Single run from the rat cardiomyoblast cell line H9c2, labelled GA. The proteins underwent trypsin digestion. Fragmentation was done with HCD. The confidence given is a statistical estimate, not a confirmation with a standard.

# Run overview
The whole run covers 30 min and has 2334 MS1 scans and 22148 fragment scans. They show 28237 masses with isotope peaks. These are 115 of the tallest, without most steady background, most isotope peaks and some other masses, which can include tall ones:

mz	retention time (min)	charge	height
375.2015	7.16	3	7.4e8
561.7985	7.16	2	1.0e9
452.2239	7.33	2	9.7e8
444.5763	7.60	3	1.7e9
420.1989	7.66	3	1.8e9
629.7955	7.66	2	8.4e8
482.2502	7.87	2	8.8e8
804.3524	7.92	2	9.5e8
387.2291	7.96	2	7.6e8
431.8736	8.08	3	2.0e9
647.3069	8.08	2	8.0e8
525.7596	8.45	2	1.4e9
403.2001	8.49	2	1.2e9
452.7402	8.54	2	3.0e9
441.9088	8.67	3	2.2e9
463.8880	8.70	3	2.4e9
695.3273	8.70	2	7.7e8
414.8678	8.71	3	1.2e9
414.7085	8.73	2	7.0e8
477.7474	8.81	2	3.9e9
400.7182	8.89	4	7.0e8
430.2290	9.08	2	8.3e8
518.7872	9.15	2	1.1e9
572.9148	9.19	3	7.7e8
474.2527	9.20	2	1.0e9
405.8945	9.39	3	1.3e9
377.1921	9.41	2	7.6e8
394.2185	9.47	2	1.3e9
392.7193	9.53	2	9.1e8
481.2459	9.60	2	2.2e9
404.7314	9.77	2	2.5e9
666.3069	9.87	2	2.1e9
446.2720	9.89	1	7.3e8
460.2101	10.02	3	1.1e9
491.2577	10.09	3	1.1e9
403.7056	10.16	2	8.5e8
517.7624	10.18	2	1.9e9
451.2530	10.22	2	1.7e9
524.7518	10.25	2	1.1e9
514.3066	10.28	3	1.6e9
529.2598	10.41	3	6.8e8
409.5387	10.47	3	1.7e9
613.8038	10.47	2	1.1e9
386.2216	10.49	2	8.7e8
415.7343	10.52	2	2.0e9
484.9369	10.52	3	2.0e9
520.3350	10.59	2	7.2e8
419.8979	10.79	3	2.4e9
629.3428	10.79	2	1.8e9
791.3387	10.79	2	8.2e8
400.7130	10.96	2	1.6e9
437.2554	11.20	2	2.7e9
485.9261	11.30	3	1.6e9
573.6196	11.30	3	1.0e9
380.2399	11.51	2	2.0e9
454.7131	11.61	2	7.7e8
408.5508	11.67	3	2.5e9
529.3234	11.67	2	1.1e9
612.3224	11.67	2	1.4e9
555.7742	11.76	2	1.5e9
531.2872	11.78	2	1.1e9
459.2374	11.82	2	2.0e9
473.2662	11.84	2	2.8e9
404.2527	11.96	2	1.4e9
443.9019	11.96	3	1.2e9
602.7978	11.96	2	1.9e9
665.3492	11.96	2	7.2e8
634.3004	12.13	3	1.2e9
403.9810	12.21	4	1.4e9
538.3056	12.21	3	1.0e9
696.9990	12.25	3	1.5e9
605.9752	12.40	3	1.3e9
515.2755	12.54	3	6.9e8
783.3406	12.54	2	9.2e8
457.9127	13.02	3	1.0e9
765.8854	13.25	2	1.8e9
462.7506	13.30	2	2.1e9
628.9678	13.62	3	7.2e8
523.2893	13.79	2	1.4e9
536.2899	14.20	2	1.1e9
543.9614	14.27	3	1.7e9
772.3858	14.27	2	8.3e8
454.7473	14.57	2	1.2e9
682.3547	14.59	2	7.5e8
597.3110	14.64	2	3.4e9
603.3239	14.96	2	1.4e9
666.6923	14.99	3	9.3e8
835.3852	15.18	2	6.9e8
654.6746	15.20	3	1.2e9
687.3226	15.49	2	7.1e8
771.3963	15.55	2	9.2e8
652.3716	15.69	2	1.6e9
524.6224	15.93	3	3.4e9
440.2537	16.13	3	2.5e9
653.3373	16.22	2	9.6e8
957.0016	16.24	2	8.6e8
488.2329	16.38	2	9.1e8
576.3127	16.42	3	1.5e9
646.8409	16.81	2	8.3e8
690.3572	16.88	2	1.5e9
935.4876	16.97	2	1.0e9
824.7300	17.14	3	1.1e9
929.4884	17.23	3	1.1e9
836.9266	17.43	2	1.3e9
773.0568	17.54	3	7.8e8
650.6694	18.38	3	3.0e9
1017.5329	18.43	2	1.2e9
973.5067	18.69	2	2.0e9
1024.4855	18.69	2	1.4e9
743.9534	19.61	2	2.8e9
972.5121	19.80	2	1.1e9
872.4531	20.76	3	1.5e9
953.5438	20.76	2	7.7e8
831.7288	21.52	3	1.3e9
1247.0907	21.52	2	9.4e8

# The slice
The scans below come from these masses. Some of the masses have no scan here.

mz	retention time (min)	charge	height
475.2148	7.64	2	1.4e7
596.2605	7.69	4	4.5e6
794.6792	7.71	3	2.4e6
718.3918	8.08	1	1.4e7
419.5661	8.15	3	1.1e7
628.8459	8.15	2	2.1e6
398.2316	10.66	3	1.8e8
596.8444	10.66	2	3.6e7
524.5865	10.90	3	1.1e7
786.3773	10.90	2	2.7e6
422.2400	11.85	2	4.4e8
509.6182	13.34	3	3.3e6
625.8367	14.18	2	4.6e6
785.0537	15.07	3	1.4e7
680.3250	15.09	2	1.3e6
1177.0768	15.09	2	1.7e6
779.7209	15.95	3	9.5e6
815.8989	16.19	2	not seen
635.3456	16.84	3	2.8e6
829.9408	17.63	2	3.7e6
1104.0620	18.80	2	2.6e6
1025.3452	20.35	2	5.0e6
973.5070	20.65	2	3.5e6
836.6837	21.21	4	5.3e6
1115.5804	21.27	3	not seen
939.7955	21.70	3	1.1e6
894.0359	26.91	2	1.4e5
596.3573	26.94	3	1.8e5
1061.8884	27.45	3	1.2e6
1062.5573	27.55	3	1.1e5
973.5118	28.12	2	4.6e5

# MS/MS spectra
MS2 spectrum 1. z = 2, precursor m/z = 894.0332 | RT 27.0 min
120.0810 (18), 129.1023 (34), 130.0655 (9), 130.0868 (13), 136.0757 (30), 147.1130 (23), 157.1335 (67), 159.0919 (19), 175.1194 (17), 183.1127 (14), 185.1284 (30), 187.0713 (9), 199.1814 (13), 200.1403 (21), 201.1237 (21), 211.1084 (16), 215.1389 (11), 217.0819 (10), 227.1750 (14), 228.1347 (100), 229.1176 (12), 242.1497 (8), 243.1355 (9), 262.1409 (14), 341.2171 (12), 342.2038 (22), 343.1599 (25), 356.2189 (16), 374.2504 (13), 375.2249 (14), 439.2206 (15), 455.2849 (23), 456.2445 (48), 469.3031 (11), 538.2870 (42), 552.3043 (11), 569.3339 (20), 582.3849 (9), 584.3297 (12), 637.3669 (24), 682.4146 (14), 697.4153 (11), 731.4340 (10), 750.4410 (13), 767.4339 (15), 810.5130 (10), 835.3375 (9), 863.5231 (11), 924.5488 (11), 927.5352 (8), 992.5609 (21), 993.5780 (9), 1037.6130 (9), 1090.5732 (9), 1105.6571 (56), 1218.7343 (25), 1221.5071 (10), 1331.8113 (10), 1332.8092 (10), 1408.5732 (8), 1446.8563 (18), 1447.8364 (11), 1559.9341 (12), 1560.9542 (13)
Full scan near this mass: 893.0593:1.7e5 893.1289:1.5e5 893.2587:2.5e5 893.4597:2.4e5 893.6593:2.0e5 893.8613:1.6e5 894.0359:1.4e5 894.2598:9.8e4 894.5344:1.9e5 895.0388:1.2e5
Top hit: INLDLILELLVYLDK, probability 0.99
Peak labels:
- 129.1023: y1-H2O
- 130.0868: y1-NH3
- 136.0757: imm. Y
- 147.1130: y1
- 199.1814: LI-CO internal
- 200.1403: a2
- 201.1237: LD-CO internal
- 211.1084: b2-NH3
- 215.1389: LE-CO internal
- 227.1750: LI internal
- 228.1347: b2
- 229.1176: LD internal
- 243.1355: LE internal
- 262.1409: y2
- 341.2171: b3
- 342.2038: LDL internal
- 343.1599: NLD internal
- 356.2189: ILE internal
- 375.2249: y3
- 439.2206: b4-NH3
- 455.2849: LDLI internal
- 456.2445: b4
- 469.3031: LILE internal
- 538.2870: y4
- 552.3043: b5-NH3
- 569.3339: b5
- 637.3669: y5
- 682.4146: b6
- 750.4410: y6
- 863.5231: y7
- 924.5488: b8
- 992.5609: y8
- 1037.6130: b9
- 1105.6571: y9
- 1218.7343: y10
- 1331.8113: y11
- 1332.8092: y11 iso1
- 1446.8563: y12
- 1559.9341: y13

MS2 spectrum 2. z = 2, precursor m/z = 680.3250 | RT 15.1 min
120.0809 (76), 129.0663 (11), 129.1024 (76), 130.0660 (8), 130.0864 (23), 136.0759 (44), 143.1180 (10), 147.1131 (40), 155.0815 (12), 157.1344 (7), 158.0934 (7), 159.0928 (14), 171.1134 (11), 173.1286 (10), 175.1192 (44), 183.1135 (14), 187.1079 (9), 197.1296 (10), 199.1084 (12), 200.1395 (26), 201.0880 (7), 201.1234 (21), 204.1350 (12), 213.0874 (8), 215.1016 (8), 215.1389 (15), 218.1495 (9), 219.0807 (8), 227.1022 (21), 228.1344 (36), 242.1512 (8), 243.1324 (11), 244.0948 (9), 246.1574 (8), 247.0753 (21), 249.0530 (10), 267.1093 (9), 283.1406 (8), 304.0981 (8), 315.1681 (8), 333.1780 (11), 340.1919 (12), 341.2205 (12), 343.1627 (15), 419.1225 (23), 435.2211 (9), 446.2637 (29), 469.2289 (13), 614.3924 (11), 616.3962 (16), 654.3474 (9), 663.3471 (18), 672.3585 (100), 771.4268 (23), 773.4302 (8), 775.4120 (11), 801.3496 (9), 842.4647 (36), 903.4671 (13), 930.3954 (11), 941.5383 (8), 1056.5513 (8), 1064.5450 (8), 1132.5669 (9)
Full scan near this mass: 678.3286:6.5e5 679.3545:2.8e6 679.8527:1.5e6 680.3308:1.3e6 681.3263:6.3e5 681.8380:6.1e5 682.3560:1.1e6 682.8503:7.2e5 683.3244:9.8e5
Top hit: GDMDVAVPEIEGK, probability 0.99
Peak labels:
- 129.1024: y1-H2O
- 130.0864: y1-NH3
- 147.1131: y1
- 187.1079: y2-NH3
- 204.1350: y2
- 304.0981: b3
- 315.1681: y3-H2O
- 333.1780: y3
- 419.1225: b4
- 446.2637: y4
- 469.2289: PEIE internal
- 654.3474: y6-H2O
- 672.3585: y6
- 771.4268: y7
- 842.4647: y8
- 941.5383: y9
- 1056.5513: y10

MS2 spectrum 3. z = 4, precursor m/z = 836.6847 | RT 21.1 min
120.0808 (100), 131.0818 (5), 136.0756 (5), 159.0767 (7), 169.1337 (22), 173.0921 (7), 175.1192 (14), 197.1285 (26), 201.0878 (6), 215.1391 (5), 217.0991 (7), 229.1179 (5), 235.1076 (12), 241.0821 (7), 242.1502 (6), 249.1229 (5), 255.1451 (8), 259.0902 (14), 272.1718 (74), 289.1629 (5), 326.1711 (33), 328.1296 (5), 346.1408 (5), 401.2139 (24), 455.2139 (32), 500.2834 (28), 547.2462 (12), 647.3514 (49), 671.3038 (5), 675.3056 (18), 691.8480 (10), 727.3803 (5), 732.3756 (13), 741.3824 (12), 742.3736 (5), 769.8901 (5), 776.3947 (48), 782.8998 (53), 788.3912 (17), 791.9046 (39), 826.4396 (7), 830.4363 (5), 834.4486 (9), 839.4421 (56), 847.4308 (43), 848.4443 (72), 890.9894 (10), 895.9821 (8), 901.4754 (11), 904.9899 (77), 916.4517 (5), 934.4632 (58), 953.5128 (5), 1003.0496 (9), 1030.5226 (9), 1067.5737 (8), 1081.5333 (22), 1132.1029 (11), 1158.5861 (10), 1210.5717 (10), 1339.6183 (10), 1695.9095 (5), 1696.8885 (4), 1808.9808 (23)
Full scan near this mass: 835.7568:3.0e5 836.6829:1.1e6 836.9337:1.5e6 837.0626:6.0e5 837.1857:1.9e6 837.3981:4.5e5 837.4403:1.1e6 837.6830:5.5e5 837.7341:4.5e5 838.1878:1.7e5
Top hit: LTAEQAHFFLHSVTLIPVEEFSAEFVEPR, probability 0.98
Peak labels:
- 120.0808: imm. F
- 131.0818: SA-CO internal
- 159.0767: SA internal
- 173.0921: TA internal
- 175.1192: y1
- 197.1285: b2-H2O
- 201.0878: AE internal
- 215.1391: b2
- 217.0991: FS-H2O internal
- 229.1179: VE internal
- 235.1076: FS internal
- 241.0821: EE-H2O internal
- 255.1451: y2-NH3
- 259.0902: EE internal
- 272.1718: y2
- 326.1711: PVE internal
- 401.2139: y3
- 455.2139: PVEE internal
- 500.2834: y4
- 647.3514: y5
- 691.8480: b12++
- 732.3756: b13-H2O++
- 741.3824: b13++
- 776.3947: y6
- 782.8998: b14-H2O++
- 791.9046: b14++
- 839.4421: b15-H2O++
- 847.4308: y7
- 848.4443: b15++
- 895.9821: b16-H2O++
- 904.9899: b16++
- 916.4517: y8-H2O
- 934.4632: y8
- 953.5128: b17++
- 1003.0496: b18++
- 1067.5737: b19++
- 1081.5333: y9
- 1132.1029: b20++
- 1158.5861: b10
- 1210.5717: y10
- 1339.6183: y11
- 1808.9808: b16

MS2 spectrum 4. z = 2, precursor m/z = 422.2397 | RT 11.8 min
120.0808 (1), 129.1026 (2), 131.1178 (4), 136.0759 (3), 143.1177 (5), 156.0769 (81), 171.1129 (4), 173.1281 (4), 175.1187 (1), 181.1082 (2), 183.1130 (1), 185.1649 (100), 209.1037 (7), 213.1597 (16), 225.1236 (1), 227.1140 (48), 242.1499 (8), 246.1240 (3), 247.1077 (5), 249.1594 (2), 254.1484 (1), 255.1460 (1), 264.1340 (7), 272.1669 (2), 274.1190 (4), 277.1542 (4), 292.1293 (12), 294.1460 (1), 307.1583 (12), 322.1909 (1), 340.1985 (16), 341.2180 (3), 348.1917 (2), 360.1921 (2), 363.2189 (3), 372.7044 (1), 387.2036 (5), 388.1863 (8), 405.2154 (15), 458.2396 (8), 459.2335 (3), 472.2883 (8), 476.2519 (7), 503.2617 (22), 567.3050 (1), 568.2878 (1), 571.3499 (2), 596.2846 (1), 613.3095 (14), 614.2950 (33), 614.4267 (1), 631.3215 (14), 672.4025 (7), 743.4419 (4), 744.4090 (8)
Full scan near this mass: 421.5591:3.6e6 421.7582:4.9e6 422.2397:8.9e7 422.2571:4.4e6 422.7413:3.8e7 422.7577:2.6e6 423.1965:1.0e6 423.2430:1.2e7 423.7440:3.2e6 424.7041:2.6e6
Top hit: VLPFDPR, probability 0.60 or other, probability 0.40
Peak labels:
- 120.0808: imm. F
- 175.1187: y1
- 185.1649: a2
- 213.1597: b2
- 255.1460: y2-NH3
- 272.1669: y2
- 307.1583: y5-H2O++
- 372.7044: y6++
- 387.2036: y3
- 613.3095: y5-H2O
- 614.2950: y5-NH3
- 631.3215: y5
- 744.4090: y6

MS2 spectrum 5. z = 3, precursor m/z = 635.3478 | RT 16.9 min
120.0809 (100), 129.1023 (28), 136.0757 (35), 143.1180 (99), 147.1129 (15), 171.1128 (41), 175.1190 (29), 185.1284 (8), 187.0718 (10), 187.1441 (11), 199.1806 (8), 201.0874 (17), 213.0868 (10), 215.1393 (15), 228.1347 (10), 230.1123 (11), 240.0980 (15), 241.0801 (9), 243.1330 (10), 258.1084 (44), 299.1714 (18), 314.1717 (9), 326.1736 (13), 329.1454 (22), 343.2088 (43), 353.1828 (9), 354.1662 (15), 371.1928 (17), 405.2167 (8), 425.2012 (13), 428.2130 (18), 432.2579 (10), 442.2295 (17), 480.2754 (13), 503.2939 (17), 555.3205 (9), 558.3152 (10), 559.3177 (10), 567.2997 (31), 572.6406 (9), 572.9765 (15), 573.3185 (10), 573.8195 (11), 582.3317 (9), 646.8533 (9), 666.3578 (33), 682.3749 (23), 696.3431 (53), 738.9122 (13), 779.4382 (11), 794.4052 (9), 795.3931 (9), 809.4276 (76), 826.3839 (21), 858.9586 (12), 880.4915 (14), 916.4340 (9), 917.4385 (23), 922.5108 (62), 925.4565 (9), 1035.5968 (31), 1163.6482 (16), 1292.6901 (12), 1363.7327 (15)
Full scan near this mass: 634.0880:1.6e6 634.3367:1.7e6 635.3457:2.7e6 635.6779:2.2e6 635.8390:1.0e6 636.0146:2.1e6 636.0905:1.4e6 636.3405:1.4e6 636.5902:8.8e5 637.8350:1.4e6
Top hit: AVQEIAEQLLLESHPAR, probability 0.99
Peak labels:
- 143.1180: a2
- 171.1128: b2
- 175.1190: y1
- 185.1284: IA internal
- 201.0874: AE internal
- 215.1393: EI-CO internal
- 228.1347: VQ internal
- 230.1123: QE-CO internal
- 240.0980: QE-H2O internal
- 243.1330: EI internal
- 258.1084: QE internal
- 299.1714: b3
- 314.1717: EIA internal
- 329.1454: AEQ internal
- 343.2088: y3
- 353.1828: QEI-H2O internal
- 371.1928: QEI internal
- 405.2167: y7++
- 428.2130: b4
- 442.2295: QEIA internal
- 567.2997: y5
- 573.8195: y10-NH3++
- 582.3317: y10++
- 646.8533: y11++
- 682.3749: y12++
- 696.3431: y6
- 738.9122: y13++
- 809.4276: y7
- 922.5108: y8
- 1035.5968: y9
- 1163.6482: y10
- 1292.6901: y11
- 1363.7327: y12
Likely interfering peptide: STATINNIKPGADYTITLYAVTGR (4+, m/z 635.84): y4 432.2579, y5 503.2939, y6 666.3578, y7 779.4382, y8 880.4915

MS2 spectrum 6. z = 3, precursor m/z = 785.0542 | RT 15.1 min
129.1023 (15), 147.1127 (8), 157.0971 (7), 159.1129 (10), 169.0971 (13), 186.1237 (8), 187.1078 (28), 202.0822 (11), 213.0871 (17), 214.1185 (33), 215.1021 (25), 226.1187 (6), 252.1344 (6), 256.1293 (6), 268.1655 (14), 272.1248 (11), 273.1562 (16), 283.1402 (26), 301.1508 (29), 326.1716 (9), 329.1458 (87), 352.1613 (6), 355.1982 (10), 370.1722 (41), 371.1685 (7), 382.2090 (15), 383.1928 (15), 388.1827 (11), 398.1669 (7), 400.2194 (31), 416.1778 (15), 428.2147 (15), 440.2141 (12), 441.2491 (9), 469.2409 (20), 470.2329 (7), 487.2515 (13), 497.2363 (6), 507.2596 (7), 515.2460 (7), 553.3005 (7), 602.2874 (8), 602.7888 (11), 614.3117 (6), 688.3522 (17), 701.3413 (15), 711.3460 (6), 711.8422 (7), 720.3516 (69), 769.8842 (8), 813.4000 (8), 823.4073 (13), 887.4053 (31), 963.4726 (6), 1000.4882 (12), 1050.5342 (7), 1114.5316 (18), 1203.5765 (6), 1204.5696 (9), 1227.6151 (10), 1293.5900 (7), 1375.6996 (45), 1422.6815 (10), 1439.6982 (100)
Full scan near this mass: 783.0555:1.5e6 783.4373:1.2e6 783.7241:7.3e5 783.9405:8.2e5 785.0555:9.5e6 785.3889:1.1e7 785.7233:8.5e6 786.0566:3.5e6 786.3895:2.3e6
Top hit: GGVDVSGGVSVPDINLGEGHM(+15.99)NVK, probability 0.99
Peak labels:
- 129.1023: y1-H2O
- 147.1127: y1
- 157.0971: GV internal
- 159.1129: VS-CO internal
- 169.0971: VS-H2O internal
- 186.1237: a3
- 187.1078: VS internal
- 202.0822: SGG internal
- 213.0871: PD internal
- 214.1185: b3
- 215.1021: VD internal
- 272.1248: GVD internal
- 301.1508: a4
- 326.1716: PDI internal
- 329.1458: b4
- 400.2194: a5
- 428.2147: b5
- 440.2141: PDIN internal
- 487.2515: a6
- 497.2363: b6-H2O
- 507.2596: y4
- 515.2460: b6
- 553.3005: PDINL internal
- 614.3117: y11++
- 688.3522: y13-CH4SO++
- 701.3413: y6
- 711.3460: y13-H2O++
- 711.8422: y13-NH3++
- 720.3516: y13++
- 769.8842: y14++
- 813.4000: y15++
- 823.4073: y8-CH4SO
- 887.4053: y8
- 963.4726: y19++
- 1000.4882: y9
- 1050.5342: y10-CH4SO
- 1114.5316: y10
- 1227.6151: y11
- 1375.6996: y13-CH4SO
- 1439.6982: y13

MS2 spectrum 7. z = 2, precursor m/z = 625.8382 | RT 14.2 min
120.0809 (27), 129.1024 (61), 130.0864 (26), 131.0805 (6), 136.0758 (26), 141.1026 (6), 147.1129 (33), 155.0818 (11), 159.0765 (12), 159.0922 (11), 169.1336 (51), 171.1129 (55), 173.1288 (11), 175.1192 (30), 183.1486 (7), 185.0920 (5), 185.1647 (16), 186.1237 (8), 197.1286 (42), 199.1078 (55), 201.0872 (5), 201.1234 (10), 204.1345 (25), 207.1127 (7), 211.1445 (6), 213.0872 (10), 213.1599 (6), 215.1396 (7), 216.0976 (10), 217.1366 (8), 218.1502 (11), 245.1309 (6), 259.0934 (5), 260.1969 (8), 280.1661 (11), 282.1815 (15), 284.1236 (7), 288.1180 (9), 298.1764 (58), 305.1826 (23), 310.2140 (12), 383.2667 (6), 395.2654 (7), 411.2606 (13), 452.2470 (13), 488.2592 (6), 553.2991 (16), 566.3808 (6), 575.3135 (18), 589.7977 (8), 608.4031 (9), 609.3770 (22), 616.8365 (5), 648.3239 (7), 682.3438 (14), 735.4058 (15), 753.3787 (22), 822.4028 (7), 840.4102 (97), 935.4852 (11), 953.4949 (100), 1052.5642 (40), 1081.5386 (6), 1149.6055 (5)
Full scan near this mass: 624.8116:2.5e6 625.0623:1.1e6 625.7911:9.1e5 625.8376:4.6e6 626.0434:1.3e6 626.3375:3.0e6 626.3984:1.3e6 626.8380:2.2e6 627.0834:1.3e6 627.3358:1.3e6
Top hit: TPVLSAETFTGK, probability 0.99
Peak labels:
- 120.0809: imm. F
- 129.1024: y1-H2O
- 130.0864: y1-NH3
- 131.0805: SA-CO internal
- 147.1129: y1
- 159.0765: SA internal
- 169.1336: PV-CO internal
- 171.1129: a2
- 173.1288: LS-CO internal
- 185.1647: VL-CO internal
- 186.1237: y2-H2O
- 197.1286: PV internal
- 199.1078: b2
- 201.0872: AE internal
- 201.1234: LS internal
- 204.1345: y2
- 213.1599: VL internal
- 280.1661: b3-H2O
- 288.1180: SAE internal
- 298.1764: b3
- 305.1826: y3
- 310.2140: PVL internal
- 383.2667: a4
- 411.2606: b4
- 452.2470: y4
- 553.2991: y5
- 575.3135: y11++
- 616.8365: parent-H2O++
- 682.3438: y6
- 753.3787: y7
- 822.4028: y8-H2O
- 840.4102: y8
- 935.4852: y9-H2O
- 953.4949: y9
- 1052.5642: y10

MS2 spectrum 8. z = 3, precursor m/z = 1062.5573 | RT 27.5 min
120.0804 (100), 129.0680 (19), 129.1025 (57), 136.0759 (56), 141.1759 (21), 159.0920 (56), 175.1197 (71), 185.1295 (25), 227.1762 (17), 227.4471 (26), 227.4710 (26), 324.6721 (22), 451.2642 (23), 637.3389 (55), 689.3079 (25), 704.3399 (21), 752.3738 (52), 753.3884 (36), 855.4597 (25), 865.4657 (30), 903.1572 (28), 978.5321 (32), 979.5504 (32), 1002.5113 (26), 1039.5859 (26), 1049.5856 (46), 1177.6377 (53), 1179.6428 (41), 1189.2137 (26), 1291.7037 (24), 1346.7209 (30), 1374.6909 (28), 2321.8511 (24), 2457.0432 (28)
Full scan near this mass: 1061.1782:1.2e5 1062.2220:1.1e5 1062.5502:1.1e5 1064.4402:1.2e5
Top hit: QNKLEEALLFSGQFTDALQALIDWLYR via the M+3 peak, probability 0.85 or other, probability 0.15
Peak labels:
- 120.0804: imm. F
- 136.0759: imm. Y
- 159.0920: imm. W
- 175.1197: y1
- 185.1295: AL internal
- 227.1762: LL internal
- 451.2642: y3
- 637.3389: y4
- 752.3738: y5
- 865.4657: y6
- 978.5321: y7
- 1039.5859: b9
- 1049.5856: y8
- 1177.6377: y9

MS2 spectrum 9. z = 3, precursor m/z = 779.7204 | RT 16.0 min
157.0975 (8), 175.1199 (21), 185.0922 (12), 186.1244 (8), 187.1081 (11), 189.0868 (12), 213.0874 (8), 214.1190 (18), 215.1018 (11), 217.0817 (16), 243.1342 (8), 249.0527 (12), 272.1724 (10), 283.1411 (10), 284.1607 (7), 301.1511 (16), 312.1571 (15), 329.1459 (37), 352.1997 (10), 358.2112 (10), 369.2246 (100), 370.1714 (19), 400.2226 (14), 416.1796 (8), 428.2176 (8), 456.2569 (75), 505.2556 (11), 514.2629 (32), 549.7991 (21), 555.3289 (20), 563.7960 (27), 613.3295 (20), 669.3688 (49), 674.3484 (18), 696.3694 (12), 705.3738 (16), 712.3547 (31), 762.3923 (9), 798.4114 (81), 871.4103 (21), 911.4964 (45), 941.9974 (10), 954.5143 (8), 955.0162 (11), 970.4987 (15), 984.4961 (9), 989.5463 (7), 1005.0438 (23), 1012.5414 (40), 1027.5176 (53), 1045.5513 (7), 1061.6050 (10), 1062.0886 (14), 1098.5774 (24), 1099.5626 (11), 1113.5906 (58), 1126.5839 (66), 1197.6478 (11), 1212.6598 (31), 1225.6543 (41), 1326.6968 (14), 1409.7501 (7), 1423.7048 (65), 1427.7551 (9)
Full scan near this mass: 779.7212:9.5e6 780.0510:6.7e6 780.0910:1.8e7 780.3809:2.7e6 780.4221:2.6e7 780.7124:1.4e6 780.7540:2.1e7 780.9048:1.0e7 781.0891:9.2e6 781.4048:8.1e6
Relative to scan 6, the neutral mass is about 16.00 Da lighter. Shared peaks include that scan's b3, b4 and b5. Shifted by that mass, divided by the ion's charge: scan 6's y8 to 871.4103, y9 to 984.4961, y13 to 1423.7048, y13++ to 712.3547.
Top hit: GGVDVSGGVSVPDINLGEGHMNVK, probability 0.90
Peak labels:
- 186.1244: a3
- 214.1190: b3
- 301.1511: a4
- 329.1459: b4
- 400.2226: a5
- 428.2176: b5
- 712.3547: y13++
- 871.4103: y8
- 984.4961: y9
- 1423.7048: y13
Likely interfering peptide: DTLTSRPAQGVVTTLENVSPPR (3+, m/z 780.08): y1 175.1199, b2 217.0817, y2 272.1724, y3 369.2246, y4 456.2569, y5 555.3289, y6 669.3688, b6 674.3484, y7 798.4114, y8 911.4964, b9 970.4987, y9 1012.5414, b10 1027.5176, y10 1113.5906, b11 1126.5839, y11 1212.6598, b12 1225.6543, b13 1326.6968, b14 1427.7551

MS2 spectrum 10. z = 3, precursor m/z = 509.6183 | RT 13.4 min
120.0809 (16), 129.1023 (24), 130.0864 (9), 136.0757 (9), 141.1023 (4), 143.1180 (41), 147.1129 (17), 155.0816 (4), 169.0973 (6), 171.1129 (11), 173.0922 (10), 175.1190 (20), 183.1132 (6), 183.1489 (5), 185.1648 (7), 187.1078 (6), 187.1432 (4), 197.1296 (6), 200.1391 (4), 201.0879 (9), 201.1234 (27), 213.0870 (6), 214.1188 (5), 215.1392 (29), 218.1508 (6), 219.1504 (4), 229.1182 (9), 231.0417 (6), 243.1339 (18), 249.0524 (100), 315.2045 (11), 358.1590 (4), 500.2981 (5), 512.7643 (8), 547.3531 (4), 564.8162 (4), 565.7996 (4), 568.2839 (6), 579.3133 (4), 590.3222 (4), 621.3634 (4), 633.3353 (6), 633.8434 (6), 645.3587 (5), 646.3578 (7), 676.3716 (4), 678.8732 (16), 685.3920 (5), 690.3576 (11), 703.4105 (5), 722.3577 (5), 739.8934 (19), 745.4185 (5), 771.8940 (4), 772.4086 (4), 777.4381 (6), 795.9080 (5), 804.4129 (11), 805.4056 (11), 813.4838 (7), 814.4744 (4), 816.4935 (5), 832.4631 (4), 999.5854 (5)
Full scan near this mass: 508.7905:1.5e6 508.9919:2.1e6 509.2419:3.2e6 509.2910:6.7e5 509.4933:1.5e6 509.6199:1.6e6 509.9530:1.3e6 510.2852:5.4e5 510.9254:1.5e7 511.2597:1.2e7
Top hit: AVDLESVKEQLPAK, probability 0.99
Peak labels:
- 129.1023: y1-H2O
- 130.0864: y1-NH3
- 143.1180: a2
- 147.1129: y1
- 171.1129: b2
- 200.1391: y2-H2O
- 201.1234: y2-NH3
- 218.1508: y2
- 315.2045: y3
- 358.1590: DLE internal
- 500.2981: y9++
- 564.8162: y10++
- 621.3634: y11++
- 646.3578: b12-H2O++
- 678.8732: y12++
- 685.3920: y6
- 813.4838: y7
- 999.5854: y9

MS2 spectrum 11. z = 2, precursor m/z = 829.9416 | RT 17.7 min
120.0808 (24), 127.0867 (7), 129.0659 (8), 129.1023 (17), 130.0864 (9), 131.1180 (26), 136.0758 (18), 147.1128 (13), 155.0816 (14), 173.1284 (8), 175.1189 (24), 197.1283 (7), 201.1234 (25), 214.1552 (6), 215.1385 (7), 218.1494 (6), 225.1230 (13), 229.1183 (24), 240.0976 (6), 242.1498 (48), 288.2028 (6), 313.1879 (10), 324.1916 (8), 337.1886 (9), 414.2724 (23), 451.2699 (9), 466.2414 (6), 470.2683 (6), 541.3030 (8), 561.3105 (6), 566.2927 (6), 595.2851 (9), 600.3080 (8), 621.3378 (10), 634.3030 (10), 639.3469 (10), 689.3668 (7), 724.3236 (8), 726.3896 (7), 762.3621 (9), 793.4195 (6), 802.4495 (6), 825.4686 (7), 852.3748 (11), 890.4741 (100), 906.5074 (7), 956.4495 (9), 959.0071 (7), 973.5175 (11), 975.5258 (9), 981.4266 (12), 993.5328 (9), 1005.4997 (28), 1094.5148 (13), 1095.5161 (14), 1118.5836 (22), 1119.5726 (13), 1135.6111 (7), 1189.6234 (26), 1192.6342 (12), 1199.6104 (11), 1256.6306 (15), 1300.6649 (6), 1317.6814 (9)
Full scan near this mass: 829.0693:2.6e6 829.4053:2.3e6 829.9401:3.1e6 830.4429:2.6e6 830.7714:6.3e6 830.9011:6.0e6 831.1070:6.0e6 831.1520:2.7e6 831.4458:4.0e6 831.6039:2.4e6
Top hit: EVLQALDPQVDYLR, probability 0.99
Peak labels:
- 136.0758: imm. Y
- 175.1189: y1
- 201.1234: a2
- 229.1183: b2
- 288.2028: y2
- 313.1879: LQA internal
- 324.1916: b3-H2O
- 451.2699: y3
- 541.3030: b5
- 566.2927: y4
- 793.4195: y6
- 890.4741: y7
- 1005.4997: y8
- 1118.5836: y9
- 1189.6234: y10
- 1300.6649: y11-NH3
- 1317.6814: y11
Likely interfering peptide: LQQLFNHTM(+15.99)FILEQEEYQR (3+, m/z 828.41): b2 242.1498, y3 466.2414, y4 595.2851, y5 724.3236, y7 981.4266, y8 1094.5148

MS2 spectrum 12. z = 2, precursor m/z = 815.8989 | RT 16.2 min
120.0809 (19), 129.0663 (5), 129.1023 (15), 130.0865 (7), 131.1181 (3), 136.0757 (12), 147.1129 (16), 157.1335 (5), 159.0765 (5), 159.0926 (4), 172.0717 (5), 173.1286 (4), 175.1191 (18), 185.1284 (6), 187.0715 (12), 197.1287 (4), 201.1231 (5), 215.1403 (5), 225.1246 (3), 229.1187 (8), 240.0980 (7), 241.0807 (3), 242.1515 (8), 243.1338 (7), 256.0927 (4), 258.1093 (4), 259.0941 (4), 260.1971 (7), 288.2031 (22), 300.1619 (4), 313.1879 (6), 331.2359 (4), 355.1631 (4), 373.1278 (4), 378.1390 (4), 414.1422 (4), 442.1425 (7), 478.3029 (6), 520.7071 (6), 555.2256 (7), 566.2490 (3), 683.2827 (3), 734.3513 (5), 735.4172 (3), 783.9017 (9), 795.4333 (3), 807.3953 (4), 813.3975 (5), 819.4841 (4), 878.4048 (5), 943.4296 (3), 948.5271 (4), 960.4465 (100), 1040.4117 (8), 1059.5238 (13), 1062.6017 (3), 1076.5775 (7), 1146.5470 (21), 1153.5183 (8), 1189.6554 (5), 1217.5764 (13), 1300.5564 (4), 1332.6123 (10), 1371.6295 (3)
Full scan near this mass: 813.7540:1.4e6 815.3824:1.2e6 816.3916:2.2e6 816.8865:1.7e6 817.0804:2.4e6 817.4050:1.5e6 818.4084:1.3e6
Top hit: (+42.01)-M(+15.99)DHLQEGNGIFALK, probability 0.99
Peak labels:
- 120.0809: imm. F
- 129.1023: y1-H2O
- 130.0865: y1-NH3
- 147.1129: y1
- 241.0807: b2-CH4SO
- 260.1971: y2
- 331.2359: y3
- 378.1390: b3-CH4SO
- 414.1422: a3
- 442.1425: b3
- 478.3029: y4
- 520.7071: b9++
- 555.2256: b4
- 683.2827: b5
- 783.9017: parent-CH4SO++
- 807.3953: parent-NH3++
- 819.4841: y8
- 948.5271: y9
- 1040.4117: b9
- 1076.5775: y10
- 1189.6554: y11
- 1300.5564: b11

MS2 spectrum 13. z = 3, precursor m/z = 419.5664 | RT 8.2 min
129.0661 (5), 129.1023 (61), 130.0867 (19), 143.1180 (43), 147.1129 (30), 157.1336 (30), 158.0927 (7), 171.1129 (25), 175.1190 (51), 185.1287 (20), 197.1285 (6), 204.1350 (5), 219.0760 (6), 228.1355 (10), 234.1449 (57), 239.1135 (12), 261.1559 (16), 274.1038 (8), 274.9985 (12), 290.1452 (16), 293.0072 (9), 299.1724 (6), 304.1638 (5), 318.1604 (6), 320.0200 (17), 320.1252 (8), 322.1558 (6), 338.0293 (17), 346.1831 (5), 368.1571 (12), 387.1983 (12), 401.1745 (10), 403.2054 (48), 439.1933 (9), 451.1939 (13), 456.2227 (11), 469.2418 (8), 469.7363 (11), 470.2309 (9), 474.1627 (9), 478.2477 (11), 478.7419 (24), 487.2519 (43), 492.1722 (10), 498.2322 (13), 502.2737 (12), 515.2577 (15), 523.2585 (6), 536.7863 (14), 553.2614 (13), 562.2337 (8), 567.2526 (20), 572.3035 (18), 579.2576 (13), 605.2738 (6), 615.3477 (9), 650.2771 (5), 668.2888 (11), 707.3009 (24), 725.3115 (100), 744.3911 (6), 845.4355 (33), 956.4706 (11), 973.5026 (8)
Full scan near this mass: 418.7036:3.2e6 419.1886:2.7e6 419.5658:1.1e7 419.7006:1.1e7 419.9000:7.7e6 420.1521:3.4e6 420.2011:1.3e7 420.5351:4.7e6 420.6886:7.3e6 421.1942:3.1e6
Top hit: IAVQTEKPENK, probability 0.99
Peak labels:
- 129.1023: y1-H2O
- 130.0867: y1-NH3
- 147.1129: y1
- 157.1336: a2
- 185.1287: b2
- 261.1559: y2
- 299.1724: y5-H2O++
- 469.2418: y4-H2O
- 478.2477: y8-H2O++
- 478.7419: y8-NH3++
- 487.2519: y4
- 536.7863: y9++
- 572.3035: y10++
- 615.3477: y5
- 744.3911: y6
- 845.4355: y7
- 956.4706: y8-NH3
- 973.5026: y8
Likely interfering peptide: THEAQIQEM(+15.99)R (3+, m/z 420.20): y1 175.1190, b2 239.1135, y2 322.1558, b3 368.1571, b4 439.1933, y3 451.1939, b5 567.2526, y4 579.2576

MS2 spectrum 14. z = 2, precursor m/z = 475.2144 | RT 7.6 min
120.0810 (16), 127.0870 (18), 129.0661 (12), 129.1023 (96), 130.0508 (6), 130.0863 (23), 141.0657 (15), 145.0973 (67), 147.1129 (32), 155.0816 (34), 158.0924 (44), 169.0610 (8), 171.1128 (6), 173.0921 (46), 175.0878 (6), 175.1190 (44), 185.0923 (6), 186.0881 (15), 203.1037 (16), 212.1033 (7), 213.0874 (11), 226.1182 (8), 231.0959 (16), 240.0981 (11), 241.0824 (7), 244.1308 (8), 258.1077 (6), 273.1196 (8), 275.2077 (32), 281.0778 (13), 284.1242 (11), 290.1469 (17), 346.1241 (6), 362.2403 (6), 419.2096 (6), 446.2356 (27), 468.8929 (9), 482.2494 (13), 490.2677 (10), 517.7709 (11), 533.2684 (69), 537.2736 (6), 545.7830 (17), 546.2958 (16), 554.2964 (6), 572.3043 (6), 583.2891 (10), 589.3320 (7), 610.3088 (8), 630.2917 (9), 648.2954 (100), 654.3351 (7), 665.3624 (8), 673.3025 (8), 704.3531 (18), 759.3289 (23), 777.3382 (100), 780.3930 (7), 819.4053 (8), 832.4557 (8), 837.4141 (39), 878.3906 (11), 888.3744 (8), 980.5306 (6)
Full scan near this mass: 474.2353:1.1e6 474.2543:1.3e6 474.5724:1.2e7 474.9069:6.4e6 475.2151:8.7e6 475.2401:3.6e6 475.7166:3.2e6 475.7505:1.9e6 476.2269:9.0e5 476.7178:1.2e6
Top hit: ATEDSGVDR, probability 0.99
Peak labels:
- 145.0973: a2
- 155.0816: b2-H2O
- 158.0924: y1-NH3
- 173.0921: b2
- 175.1190: y1
- 203.1037: TE-CO internal
- 213.0874: TE-H2O internal
- 226.1182: SGV-H2O internal
- 231.0959: TE internal
- 244.1308: SGV internal
- 273.1196: y2-NH3
- 284.1242: b3-H2O
- 290.1469: y2
- 346.1241: TED internal
- 446.2356: y4
- 533.2684: y5
- 648.2954: y6
- 759.3289: y7-H2O
- 777.3382: y7
- 878.3906: y8

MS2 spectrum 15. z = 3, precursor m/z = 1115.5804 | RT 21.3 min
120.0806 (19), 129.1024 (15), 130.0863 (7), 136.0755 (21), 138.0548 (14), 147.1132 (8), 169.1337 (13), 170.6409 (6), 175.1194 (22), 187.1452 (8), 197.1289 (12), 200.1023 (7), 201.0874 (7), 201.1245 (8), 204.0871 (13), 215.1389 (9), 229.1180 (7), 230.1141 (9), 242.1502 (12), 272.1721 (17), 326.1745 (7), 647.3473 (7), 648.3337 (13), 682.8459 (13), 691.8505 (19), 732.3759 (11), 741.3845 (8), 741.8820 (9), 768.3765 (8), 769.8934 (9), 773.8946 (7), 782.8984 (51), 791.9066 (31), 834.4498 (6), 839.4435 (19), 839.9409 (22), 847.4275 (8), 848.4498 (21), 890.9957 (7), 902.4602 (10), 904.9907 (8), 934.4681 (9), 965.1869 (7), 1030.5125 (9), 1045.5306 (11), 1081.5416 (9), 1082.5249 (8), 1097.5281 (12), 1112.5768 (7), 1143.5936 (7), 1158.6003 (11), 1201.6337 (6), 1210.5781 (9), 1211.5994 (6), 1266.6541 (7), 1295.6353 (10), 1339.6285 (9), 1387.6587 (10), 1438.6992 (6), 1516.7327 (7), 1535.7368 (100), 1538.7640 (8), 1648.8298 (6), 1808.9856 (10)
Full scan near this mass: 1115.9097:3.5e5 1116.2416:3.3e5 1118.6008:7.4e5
Top hit: LTAEQAHFFLHSVTLIPVEEFSAEFVEPR via the M+1 peak, probability 0.99
Peak labels:
- 120.0806: imm. F
- 175.1194: y1
- 187.1452: a2
- 197.1289: b2-H2O
- 200.1023: QA internal
- 201.0874: AE internal
- 201.1245: VT internal
- 215.1389: b2
- 229.1180: VE internal
- 272.1721: y2
- 326.1745: PVE internal
- 647.3473: y5
- 648.3337: b11++
- 682.8459: b12-H2O++
- 691.8505: b12++
- 732.3759: b13-H2O++
- 741.3845: b13++
- 741.8820: b13++ iso1
- 768.3765: y13++
- 782.8984: b14-H2O++
- 791.9066: b14++
- 839.4435: b15-H2O++
- 839.9409: b15-NH3++
- 847.4275: y7
- 848.4498: b15++
- 904.9907: b16++
- 934.4681: y8
- 1045.5306: b9
- 1081.5416: y9
- 1158.6003: b10
- 1210.5781: y10
- 1339.6285: y11
- 1438.6992: y12
- 1535.7368: y13
- 1648.8298: y14
- 1808.9856: b16

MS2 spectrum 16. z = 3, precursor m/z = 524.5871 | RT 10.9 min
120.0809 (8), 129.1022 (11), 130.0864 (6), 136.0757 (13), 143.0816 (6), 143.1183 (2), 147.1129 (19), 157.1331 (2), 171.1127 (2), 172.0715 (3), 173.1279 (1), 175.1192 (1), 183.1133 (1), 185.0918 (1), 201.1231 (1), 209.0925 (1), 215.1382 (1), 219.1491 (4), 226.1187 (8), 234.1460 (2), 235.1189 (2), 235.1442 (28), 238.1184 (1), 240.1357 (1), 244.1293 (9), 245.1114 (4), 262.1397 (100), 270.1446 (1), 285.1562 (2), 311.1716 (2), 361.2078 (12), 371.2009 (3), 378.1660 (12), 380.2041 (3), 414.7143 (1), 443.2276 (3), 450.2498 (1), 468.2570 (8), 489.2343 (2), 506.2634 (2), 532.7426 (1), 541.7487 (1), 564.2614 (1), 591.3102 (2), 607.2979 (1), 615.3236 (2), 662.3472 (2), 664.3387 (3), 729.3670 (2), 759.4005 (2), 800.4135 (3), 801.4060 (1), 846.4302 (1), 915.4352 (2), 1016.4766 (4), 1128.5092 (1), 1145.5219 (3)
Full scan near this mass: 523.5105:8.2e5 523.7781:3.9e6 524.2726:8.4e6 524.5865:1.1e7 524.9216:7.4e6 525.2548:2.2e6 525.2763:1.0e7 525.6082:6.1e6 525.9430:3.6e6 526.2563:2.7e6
Top hit: AANGLETDANFPHSK, probability 0.99
Peak labels:
- 120.0809: imm. F
- 129.1022: y1-H2O
- 130.0864: y1-NH3
- 143.0816: b2
- 147.1129: y1
- 226.1187: y4-NH3++
- 234.1460: y2
- 285.1562: NGL internal
- 371.2009: y3
- 450.2498: y4-H2O
- 468.2570: y4
- 564.2614: y10-H2O++
- 615.3236: y5
- 729.3670: y6
- 800.4135: y7
- 915.4352: y8
- 1016.4766: y9
- 1128.5092: y10-NH3
- 1145.5219: y10

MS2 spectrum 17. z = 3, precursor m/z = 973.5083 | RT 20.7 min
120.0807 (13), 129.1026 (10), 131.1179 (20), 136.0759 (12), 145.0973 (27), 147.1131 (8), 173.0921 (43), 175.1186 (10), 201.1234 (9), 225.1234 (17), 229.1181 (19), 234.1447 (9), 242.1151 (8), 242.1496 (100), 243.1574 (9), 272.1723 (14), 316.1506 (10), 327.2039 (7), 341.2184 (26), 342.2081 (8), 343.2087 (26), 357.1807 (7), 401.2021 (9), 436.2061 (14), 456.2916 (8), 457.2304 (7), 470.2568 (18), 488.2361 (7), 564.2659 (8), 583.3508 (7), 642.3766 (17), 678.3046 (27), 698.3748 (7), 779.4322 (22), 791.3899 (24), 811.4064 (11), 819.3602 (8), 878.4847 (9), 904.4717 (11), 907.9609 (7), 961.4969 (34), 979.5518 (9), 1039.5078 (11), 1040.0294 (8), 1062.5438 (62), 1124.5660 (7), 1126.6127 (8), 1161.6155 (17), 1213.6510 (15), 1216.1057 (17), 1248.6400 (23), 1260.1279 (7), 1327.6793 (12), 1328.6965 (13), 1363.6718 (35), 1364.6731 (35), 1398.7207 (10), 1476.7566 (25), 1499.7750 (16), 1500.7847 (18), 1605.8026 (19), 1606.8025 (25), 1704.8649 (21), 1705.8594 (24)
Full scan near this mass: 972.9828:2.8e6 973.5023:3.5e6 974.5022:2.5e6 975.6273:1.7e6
Top hit: TELADKVSKLQ(+0.98)VELDSVTGLLNQSDSK, probability 0.45 or TELADKVSKLQVELDSVTGLLNQSDSK via the M+1 peak, probability 0.40
Peak labels for the first candidate:
- 129.1026: y1-H2O
- 147.1131: y1
- 234.1447: y2
- 316.1506: LDS internal
- 341.2184: LLN internal
- 436.2061: y4
- 457.2304: VELD internal
- 564.2659: y5
- 678.3046: y6
- 791.3899: y7
- 904.4717: y8
- 961.4969: y9
- 1062.5438: y10
- 1161.6155: y11
- 1248.6400: y12
- 1363.6718: y13
- 1364.6731: y13 iso1
- 1476.7566: y14
- 1605.8026: y15
- 1606.8025: y15 iso1
- 1704.8649: y16
- 1705.8594: y16 iso1

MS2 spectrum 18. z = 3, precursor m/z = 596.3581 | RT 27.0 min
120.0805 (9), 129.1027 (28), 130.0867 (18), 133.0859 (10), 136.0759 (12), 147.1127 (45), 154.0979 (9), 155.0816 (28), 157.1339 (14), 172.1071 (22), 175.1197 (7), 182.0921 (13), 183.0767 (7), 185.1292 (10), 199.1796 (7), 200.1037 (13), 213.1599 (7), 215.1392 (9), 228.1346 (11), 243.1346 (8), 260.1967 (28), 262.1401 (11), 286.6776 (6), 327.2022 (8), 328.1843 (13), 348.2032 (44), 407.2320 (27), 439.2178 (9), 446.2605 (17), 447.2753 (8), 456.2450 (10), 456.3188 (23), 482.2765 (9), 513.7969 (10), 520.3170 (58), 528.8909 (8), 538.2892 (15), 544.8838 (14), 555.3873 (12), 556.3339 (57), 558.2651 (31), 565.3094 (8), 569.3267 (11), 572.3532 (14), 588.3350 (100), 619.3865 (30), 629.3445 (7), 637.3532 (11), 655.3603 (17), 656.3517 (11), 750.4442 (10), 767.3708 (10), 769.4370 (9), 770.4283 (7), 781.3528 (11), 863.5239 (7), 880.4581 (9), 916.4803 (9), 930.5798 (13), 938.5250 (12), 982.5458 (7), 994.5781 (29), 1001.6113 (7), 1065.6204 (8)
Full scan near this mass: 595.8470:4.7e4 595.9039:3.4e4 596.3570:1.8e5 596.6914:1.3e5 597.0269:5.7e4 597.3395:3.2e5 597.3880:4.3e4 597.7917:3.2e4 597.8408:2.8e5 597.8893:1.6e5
Same neutral mass as scan 1, at another charge and at about the same time. The peaks in common include that scan's b4, b5, y1, y2, y4, y5, y6 and y7.
Top hit: INLDLILELLVYLDK, probability 0.99
Peak labels:
- 129.1027: y1-H2O
- 130.0867: y1-NH3
- 136.0759: imm. Y
- 147.1127: y1
- 228.1346: b2
- 262.1401: y2
- 439.2178: b4-NH3
- 456.2450: b4
- 538.2892: y4
- 569.3267: b5
- 637.3532: y5
- 750.4442: y6
- 863.5239: y7

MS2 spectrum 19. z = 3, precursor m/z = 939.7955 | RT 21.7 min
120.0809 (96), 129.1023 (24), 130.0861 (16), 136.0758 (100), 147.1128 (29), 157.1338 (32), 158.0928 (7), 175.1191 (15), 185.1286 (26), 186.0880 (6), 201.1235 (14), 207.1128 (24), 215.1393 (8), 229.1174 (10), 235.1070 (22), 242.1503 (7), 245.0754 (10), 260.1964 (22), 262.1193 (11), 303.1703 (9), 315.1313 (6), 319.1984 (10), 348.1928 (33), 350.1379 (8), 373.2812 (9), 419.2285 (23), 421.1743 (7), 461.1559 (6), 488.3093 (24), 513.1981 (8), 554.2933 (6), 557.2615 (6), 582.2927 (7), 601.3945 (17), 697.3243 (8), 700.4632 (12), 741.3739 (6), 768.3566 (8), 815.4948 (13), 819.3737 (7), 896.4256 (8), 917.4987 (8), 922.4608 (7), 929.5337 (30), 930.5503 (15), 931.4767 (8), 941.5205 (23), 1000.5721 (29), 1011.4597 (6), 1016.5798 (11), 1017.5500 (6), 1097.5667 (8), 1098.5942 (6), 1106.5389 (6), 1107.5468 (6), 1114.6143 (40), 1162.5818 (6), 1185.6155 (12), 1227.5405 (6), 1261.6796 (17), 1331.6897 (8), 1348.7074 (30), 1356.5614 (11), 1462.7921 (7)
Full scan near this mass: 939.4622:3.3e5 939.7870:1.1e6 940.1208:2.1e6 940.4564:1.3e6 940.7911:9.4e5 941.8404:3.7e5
Top hit: ALYAYDAQDTDELSFNANDVIDIIK, probability 0.90
Peak labels:
- 120.0809: imm. F
- 129.1023: y1-H2O
- 130.0861: y1-NH3
- 136.0758: imm. Y
- 147.1128: y1
- 157.1338: a2
- 158.0928: NA-CO internal
- 185.1286: b2
- 186.0880: NA internal
- 201.1235: LS internal
- 207.1128: YA-CO internal
- 229.1174: ID internal
- 235.1070: YA internal
- 245.0754: DE internal
- 260.1964: y2
- 262.1193: FN internal
- 315.1313: DAQ internal
- 348.1928: b3
- 350.1379: AYD internal
- 373.2812: y3
- 419.2285: b4
- 421.1743: AYDA internal
- 461.1559: DTDE internal
- 488.3093: y4
- 513.1981: YAYD internal
- 582.2927: b5
- 601.3945: y5
- 697.3243: b6
- 700.4632: y6
- 768.3566: b7
- 815.4948: y7
- 896.4256: b8
- 929.5337: y8
- 1000.5721: y9
- 1011.4597: b9
- 1114.6143: y10
- 1261.6796: y11
- 1331.6897: y12-NH3
- 1348.7074: y12
- 1356.5614: b12

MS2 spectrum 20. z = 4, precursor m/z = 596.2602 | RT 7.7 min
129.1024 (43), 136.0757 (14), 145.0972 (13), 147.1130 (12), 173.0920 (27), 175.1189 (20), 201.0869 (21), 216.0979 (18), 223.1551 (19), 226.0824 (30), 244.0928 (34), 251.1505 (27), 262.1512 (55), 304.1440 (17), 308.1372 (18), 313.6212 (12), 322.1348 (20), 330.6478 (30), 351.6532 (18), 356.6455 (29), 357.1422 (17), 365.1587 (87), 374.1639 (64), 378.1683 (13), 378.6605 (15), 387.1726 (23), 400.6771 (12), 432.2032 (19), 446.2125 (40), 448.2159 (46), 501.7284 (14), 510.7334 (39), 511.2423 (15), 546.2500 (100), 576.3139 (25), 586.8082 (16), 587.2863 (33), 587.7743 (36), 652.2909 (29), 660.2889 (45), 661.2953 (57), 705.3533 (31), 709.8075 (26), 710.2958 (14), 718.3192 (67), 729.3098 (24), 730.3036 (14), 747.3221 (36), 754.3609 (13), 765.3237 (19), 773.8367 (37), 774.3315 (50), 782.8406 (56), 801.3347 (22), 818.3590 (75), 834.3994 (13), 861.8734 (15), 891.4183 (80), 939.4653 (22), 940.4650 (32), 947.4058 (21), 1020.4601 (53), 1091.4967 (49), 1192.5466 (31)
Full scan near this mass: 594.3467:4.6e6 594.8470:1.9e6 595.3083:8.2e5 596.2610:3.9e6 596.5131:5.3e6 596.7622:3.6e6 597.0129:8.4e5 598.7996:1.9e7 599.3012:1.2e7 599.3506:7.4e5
Top hit: RM(+15.99)QNNSAENETAEGEEKGESR, probability 0.99
Peak labels:
- 145.0972: TA-CO internal
- 173.0920: TA internal
- 175.1189: y1
- 201.0869: AE internal
- 216.0979: y4-NH3++
- 226.0824: EN-H2O internal
- 244.0928: EN internal
- 262.1512: y2
- 304.1440: b2
- 322.1348: b5-NH3++
- 330.6478: b5++
- 365.1587: b6-H2O++
- 374.1639: b6++
- 400.6771: b7-H2O++
- 432.2032: b3
- 446.2125: y8++
- 448.2159: y4
- 501.7284: y9-H2O++
- 510.7334: y9++
- 546.2500: b4
- 576.3139: y5
- 587.7743: y11-H2O++
- 652.2909: y12-H2O++
- 660.2889: b5
- 661.2953: y12++
- 705.3533: y6
- 709.8075: y13-NH3++
- 718.3192: y13++
- 729.3098: b6-H2O
- 747.3221: b6
- 754.3609: b7-CH4SO
- 773.8367: y14-H2O++
- 774.3315: y14-NH3++
- 782.8406: y14++
- 801.3347: b7-NH3
- 818.3590: b7
- 834.3994: y7
- 861.8734: y16++
- 891.4183: y8
- 947.4058: b8
- 1020.4601: y9
- 1091.4967: y10
- 1192.5466: y11

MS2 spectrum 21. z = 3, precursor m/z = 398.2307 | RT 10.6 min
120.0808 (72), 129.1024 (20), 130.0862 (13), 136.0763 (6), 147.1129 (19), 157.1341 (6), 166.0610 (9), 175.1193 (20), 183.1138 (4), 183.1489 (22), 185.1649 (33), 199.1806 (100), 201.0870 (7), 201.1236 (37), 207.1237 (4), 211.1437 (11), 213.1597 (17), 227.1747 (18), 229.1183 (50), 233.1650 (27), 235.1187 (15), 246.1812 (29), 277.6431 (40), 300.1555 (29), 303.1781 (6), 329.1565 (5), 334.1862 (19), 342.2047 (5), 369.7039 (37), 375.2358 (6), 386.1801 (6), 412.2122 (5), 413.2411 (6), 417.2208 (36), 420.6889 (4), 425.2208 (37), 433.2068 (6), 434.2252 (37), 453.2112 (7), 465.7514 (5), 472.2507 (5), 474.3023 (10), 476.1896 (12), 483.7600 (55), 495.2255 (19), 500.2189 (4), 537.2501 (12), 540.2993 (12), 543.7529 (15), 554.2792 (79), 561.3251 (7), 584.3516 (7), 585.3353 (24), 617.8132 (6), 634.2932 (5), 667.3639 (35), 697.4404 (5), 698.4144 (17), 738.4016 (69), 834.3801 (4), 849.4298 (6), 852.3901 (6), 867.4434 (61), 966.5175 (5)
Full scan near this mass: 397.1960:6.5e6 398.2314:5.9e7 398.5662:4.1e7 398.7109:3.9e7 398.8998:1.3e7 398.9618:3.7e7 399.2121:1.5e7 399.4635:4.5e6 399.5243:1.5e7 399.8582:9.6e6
Top hit: IIVEALHNQR, probability 0.99
Peak labels:
- 175.1193: y1
- 185.1649: IV-CO internal
- 199.1806: a2
- 201.0870: EA internal
- 201.1236: VE-CO internal
- 213.1597: IV internal
- 227.1747: b2
- 229.1183: VE internal
- 277.6431: y4++
- 300.1555: VEA internal
- 303.1781: y2
- 334.1862: y5++
- 342.2047: IVE internal
- 369.7039: y6++
- 413.2411: IVEA internal
- 417.2208: y3
- 425.2208: y7-H2O++
- 434.2252: y7++
- 483.7600: y8++
- 537.2501: y4-NH3
- 540.2993: y9++
- 554.2792: y4
- 667.3639: y5
- 738.4016: y6
- 849.4298: y7-H2O
- 867.4434: y7
- 966.5175: y8

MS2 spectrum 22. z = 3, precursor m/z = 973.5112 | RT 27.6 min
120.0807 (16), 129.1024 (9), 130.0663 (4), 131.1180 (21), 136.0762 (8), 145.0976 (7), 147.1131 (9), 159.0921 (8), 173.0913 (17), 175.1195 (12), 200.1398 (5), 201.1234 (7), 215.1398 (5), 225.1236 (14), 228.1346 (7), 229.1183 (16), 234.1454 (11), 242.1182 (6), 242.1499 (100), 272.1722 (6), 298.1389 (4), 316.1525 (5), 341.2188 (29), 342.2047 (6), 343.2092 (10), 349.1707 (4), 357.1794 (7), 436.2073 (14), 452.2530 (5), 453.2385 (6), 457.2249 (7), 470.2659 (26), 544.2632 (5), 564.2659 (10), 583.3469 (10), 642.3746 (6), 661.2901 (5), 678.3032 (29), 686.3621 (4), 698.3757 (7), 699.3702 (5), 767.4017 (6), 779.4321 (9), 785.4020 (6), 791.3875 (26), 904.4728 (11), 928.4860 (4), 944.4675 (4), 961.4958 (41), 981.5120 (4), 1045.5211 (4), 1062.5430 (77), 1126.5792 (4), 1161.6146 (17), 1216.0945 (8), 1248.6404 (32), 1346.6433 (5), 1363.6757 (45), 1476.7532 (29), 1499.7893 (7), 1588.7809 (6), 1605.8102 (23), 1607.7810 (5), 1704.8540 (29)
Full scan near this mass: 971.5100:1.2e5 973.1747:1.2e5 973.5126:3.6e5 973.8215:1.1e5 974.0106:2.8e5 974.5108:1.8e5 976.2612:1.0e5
Top hit: TELADKVSKLQ(+0.98)VELDSVTGLLNQSDSK, probability 0.50 or TELADKVSKLQVELDSVTGLLNQSDSK via the M+1 peak, probability 0.35
Peak labels for the first candidate:
- 129.1024: y1-H2O
- 147.1131: y1
- 200.1398: LN-CO internal
- 201.1234: VT internal
- 228.1346: LN internal
- 229.1183: Q(+0.98)V internal
- 234.1454: y2
- 298.1389: LDS-H2O internal
- 316.1525: LDS internal
- 341.2188: LLN internal
- 342.2047: LQ(+0.98)V internal
- 349.1707: y3
- 436.2073: y4
- 564.2659: y5
- 661.2901: y6-NH3
- 678.3032: y6
- 791.3875: y7
- 904.4728: y8
- 944.4675: y9-NH3
- 961.4958: y9
- 1045.5211: y10-NH3
- 1062.5430: y10
- 1161.6146: y11
- 1248.6404: y12
- 1346.6433: y13-NH3
- 1363.6757: y13
- 1476.7532: y14
- 1588.7809: y15-NH3
- 1605.8102: y15
- 1704.8540: y16

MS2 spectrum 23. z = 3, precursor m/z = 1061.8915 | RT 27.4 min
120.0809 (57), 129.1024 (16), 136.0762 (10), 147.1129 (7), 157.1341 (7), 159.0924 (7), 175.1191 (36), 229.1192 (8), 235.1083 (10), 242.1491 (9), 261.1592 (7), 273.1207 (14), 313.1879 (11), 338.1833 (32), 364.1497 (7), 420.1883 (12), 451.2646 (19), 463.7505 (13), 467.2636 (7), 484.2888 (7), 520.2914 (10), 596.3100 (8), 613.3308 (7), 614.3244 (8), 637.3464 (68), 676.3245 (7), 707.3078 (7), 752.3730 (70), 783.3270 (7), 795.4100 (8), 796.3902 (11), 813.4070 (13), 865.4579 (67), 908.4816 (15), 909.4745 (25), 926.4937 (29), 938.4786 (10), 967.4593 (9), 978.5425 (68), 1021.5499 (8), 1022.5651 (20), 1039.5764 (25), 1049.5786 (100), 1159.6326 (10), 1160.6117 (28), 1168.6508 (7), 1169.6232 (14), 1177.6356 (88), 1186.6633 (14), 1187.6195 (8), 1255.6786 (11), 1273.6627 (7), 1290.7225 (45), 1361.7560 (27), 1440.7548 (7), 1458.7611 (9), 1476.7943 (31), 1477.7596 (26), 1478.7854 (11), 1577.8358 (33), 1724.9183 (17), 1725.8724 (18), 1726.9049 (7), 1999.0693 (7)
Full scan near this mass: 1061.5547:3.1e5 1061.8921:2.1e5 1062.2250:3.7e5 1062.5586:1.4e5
Top hit: QNKLEEALLFSGQFTDALQALIDWLYR via the M+1 peak, probability 0.99
Peak labels:
- 120.0809: imm. F
- 136.0762: imm. Y
- 159.0924: imm. W
- 175.1191: y1
- 229.1192: ID internal
- 235.1083: FS internal
- 242.1491: LQ internal
- 261.1592: LF internal
- 273.1207: SGQ internal
- 313.1879: ALQ internal
- 338.1833: y2
- 364.1497: FTD internal
- 420.1883: FSGQ internal
- 451.2646: y3
- 463.7505: b8++
- 467.2636: b4-NH3
- 484.2888: b4
- 520.2914: b9++
- 596.3100: b5-NH3
- 613.3308: b5
- 637.3464: y4
- 752.3730: y5
- 796.3902: b7-NH3
- 813.4070: b7
- 865.4579: y6
- 908.4816: b8-H2O
- 909.4745: b8-NH3
- 926.4937: b8
- 978.5425: y7
- 1039.5764: b9
- 1049.5786: y8
- 1159.6326: y9-H2O
- 1160.6117: y9-NH3
- 1169.6232: b10-NH3
- 1177.6356: y9
- 1255.6786: b11-H2O
- 1290.7225: y10
- 1361.7560: y11
- 1440.7548: b13-H2O
- 1458.7611: b13
- 1476.7943: y12
- 1577.8358: y13

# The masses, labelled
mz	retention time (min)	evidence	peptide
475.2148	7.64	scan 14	ATEDSGVDR
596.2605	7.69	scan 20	RM(+15.99)QNNSAENETAEGEEKGESR
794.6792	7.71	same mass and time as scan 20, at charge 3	RM(+15.99)QNNSAENETAEGEEKGESR
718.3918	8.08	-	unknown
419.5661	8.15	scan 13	IAVQTEKPENK
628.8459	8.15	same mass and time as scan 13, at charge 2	IAVQTEKPENK
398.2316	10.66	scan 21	IIVEALHNQR
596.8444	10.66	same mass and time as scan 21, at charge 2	IIVEALHNQR
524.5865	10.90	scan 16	AANGLETDANFPHSK
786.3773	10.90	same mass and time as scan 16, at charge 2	AANGLETDANFPHSK
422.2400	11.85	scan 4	VLPFDPR (uncertain)
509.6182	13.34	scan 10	AVDLESVKEQLPAK
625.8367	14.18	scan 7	TPVLSAETFTGK
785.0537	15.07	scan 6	GGVDVSGGVSVPDINLGEGHM(+15.99)NVK
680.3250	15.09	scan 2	GDMDVAVPEIEGK
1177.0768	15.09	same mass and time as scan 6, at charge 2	GGVDVSGGVSVPDINLGEGHM(+15.99)NVK
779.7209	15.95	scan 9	GGVDVSGGVSVPDINLGEGHMNVK
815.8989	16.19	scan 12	(+42.01)-M(+15.99)DHLQEGNGIFALK
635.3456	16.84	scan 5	AVQEIAEQLLLESHPAR
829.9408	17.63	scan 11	EVLQALDPQVDYLR
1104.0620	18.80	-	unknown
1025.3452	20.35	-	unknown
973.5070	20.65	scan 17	TELADKVSKLQ(+0.98)VELDSVTGLLNQSDSK (uncertain)
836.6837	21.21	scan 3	LTAEQAHFFLHSVTLIPVEEFSAEFVEPR
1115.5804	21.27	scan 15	LTAEQAHFFLHSVTLIPVEEFSAEFVEPR via the M+1 peak
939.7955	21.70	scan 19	ALYAYDAQDTDELSFNANDVIDIIK
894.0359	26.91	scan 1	INLDLILELLVYLDK
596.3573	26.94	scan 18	INLDLILELLVYLDK
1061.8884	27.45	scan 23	QNKLEEALLFSGQFTDALQALIDWLYR via the M+1 peak
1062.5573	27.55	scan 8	QNKLEEALLFSGQFTDALQALIDWLYR via the M+3 peak
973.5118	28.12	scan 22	TELADKVSKLQ(+0.98)VELDSVTGLLNQSDSK (uncertain)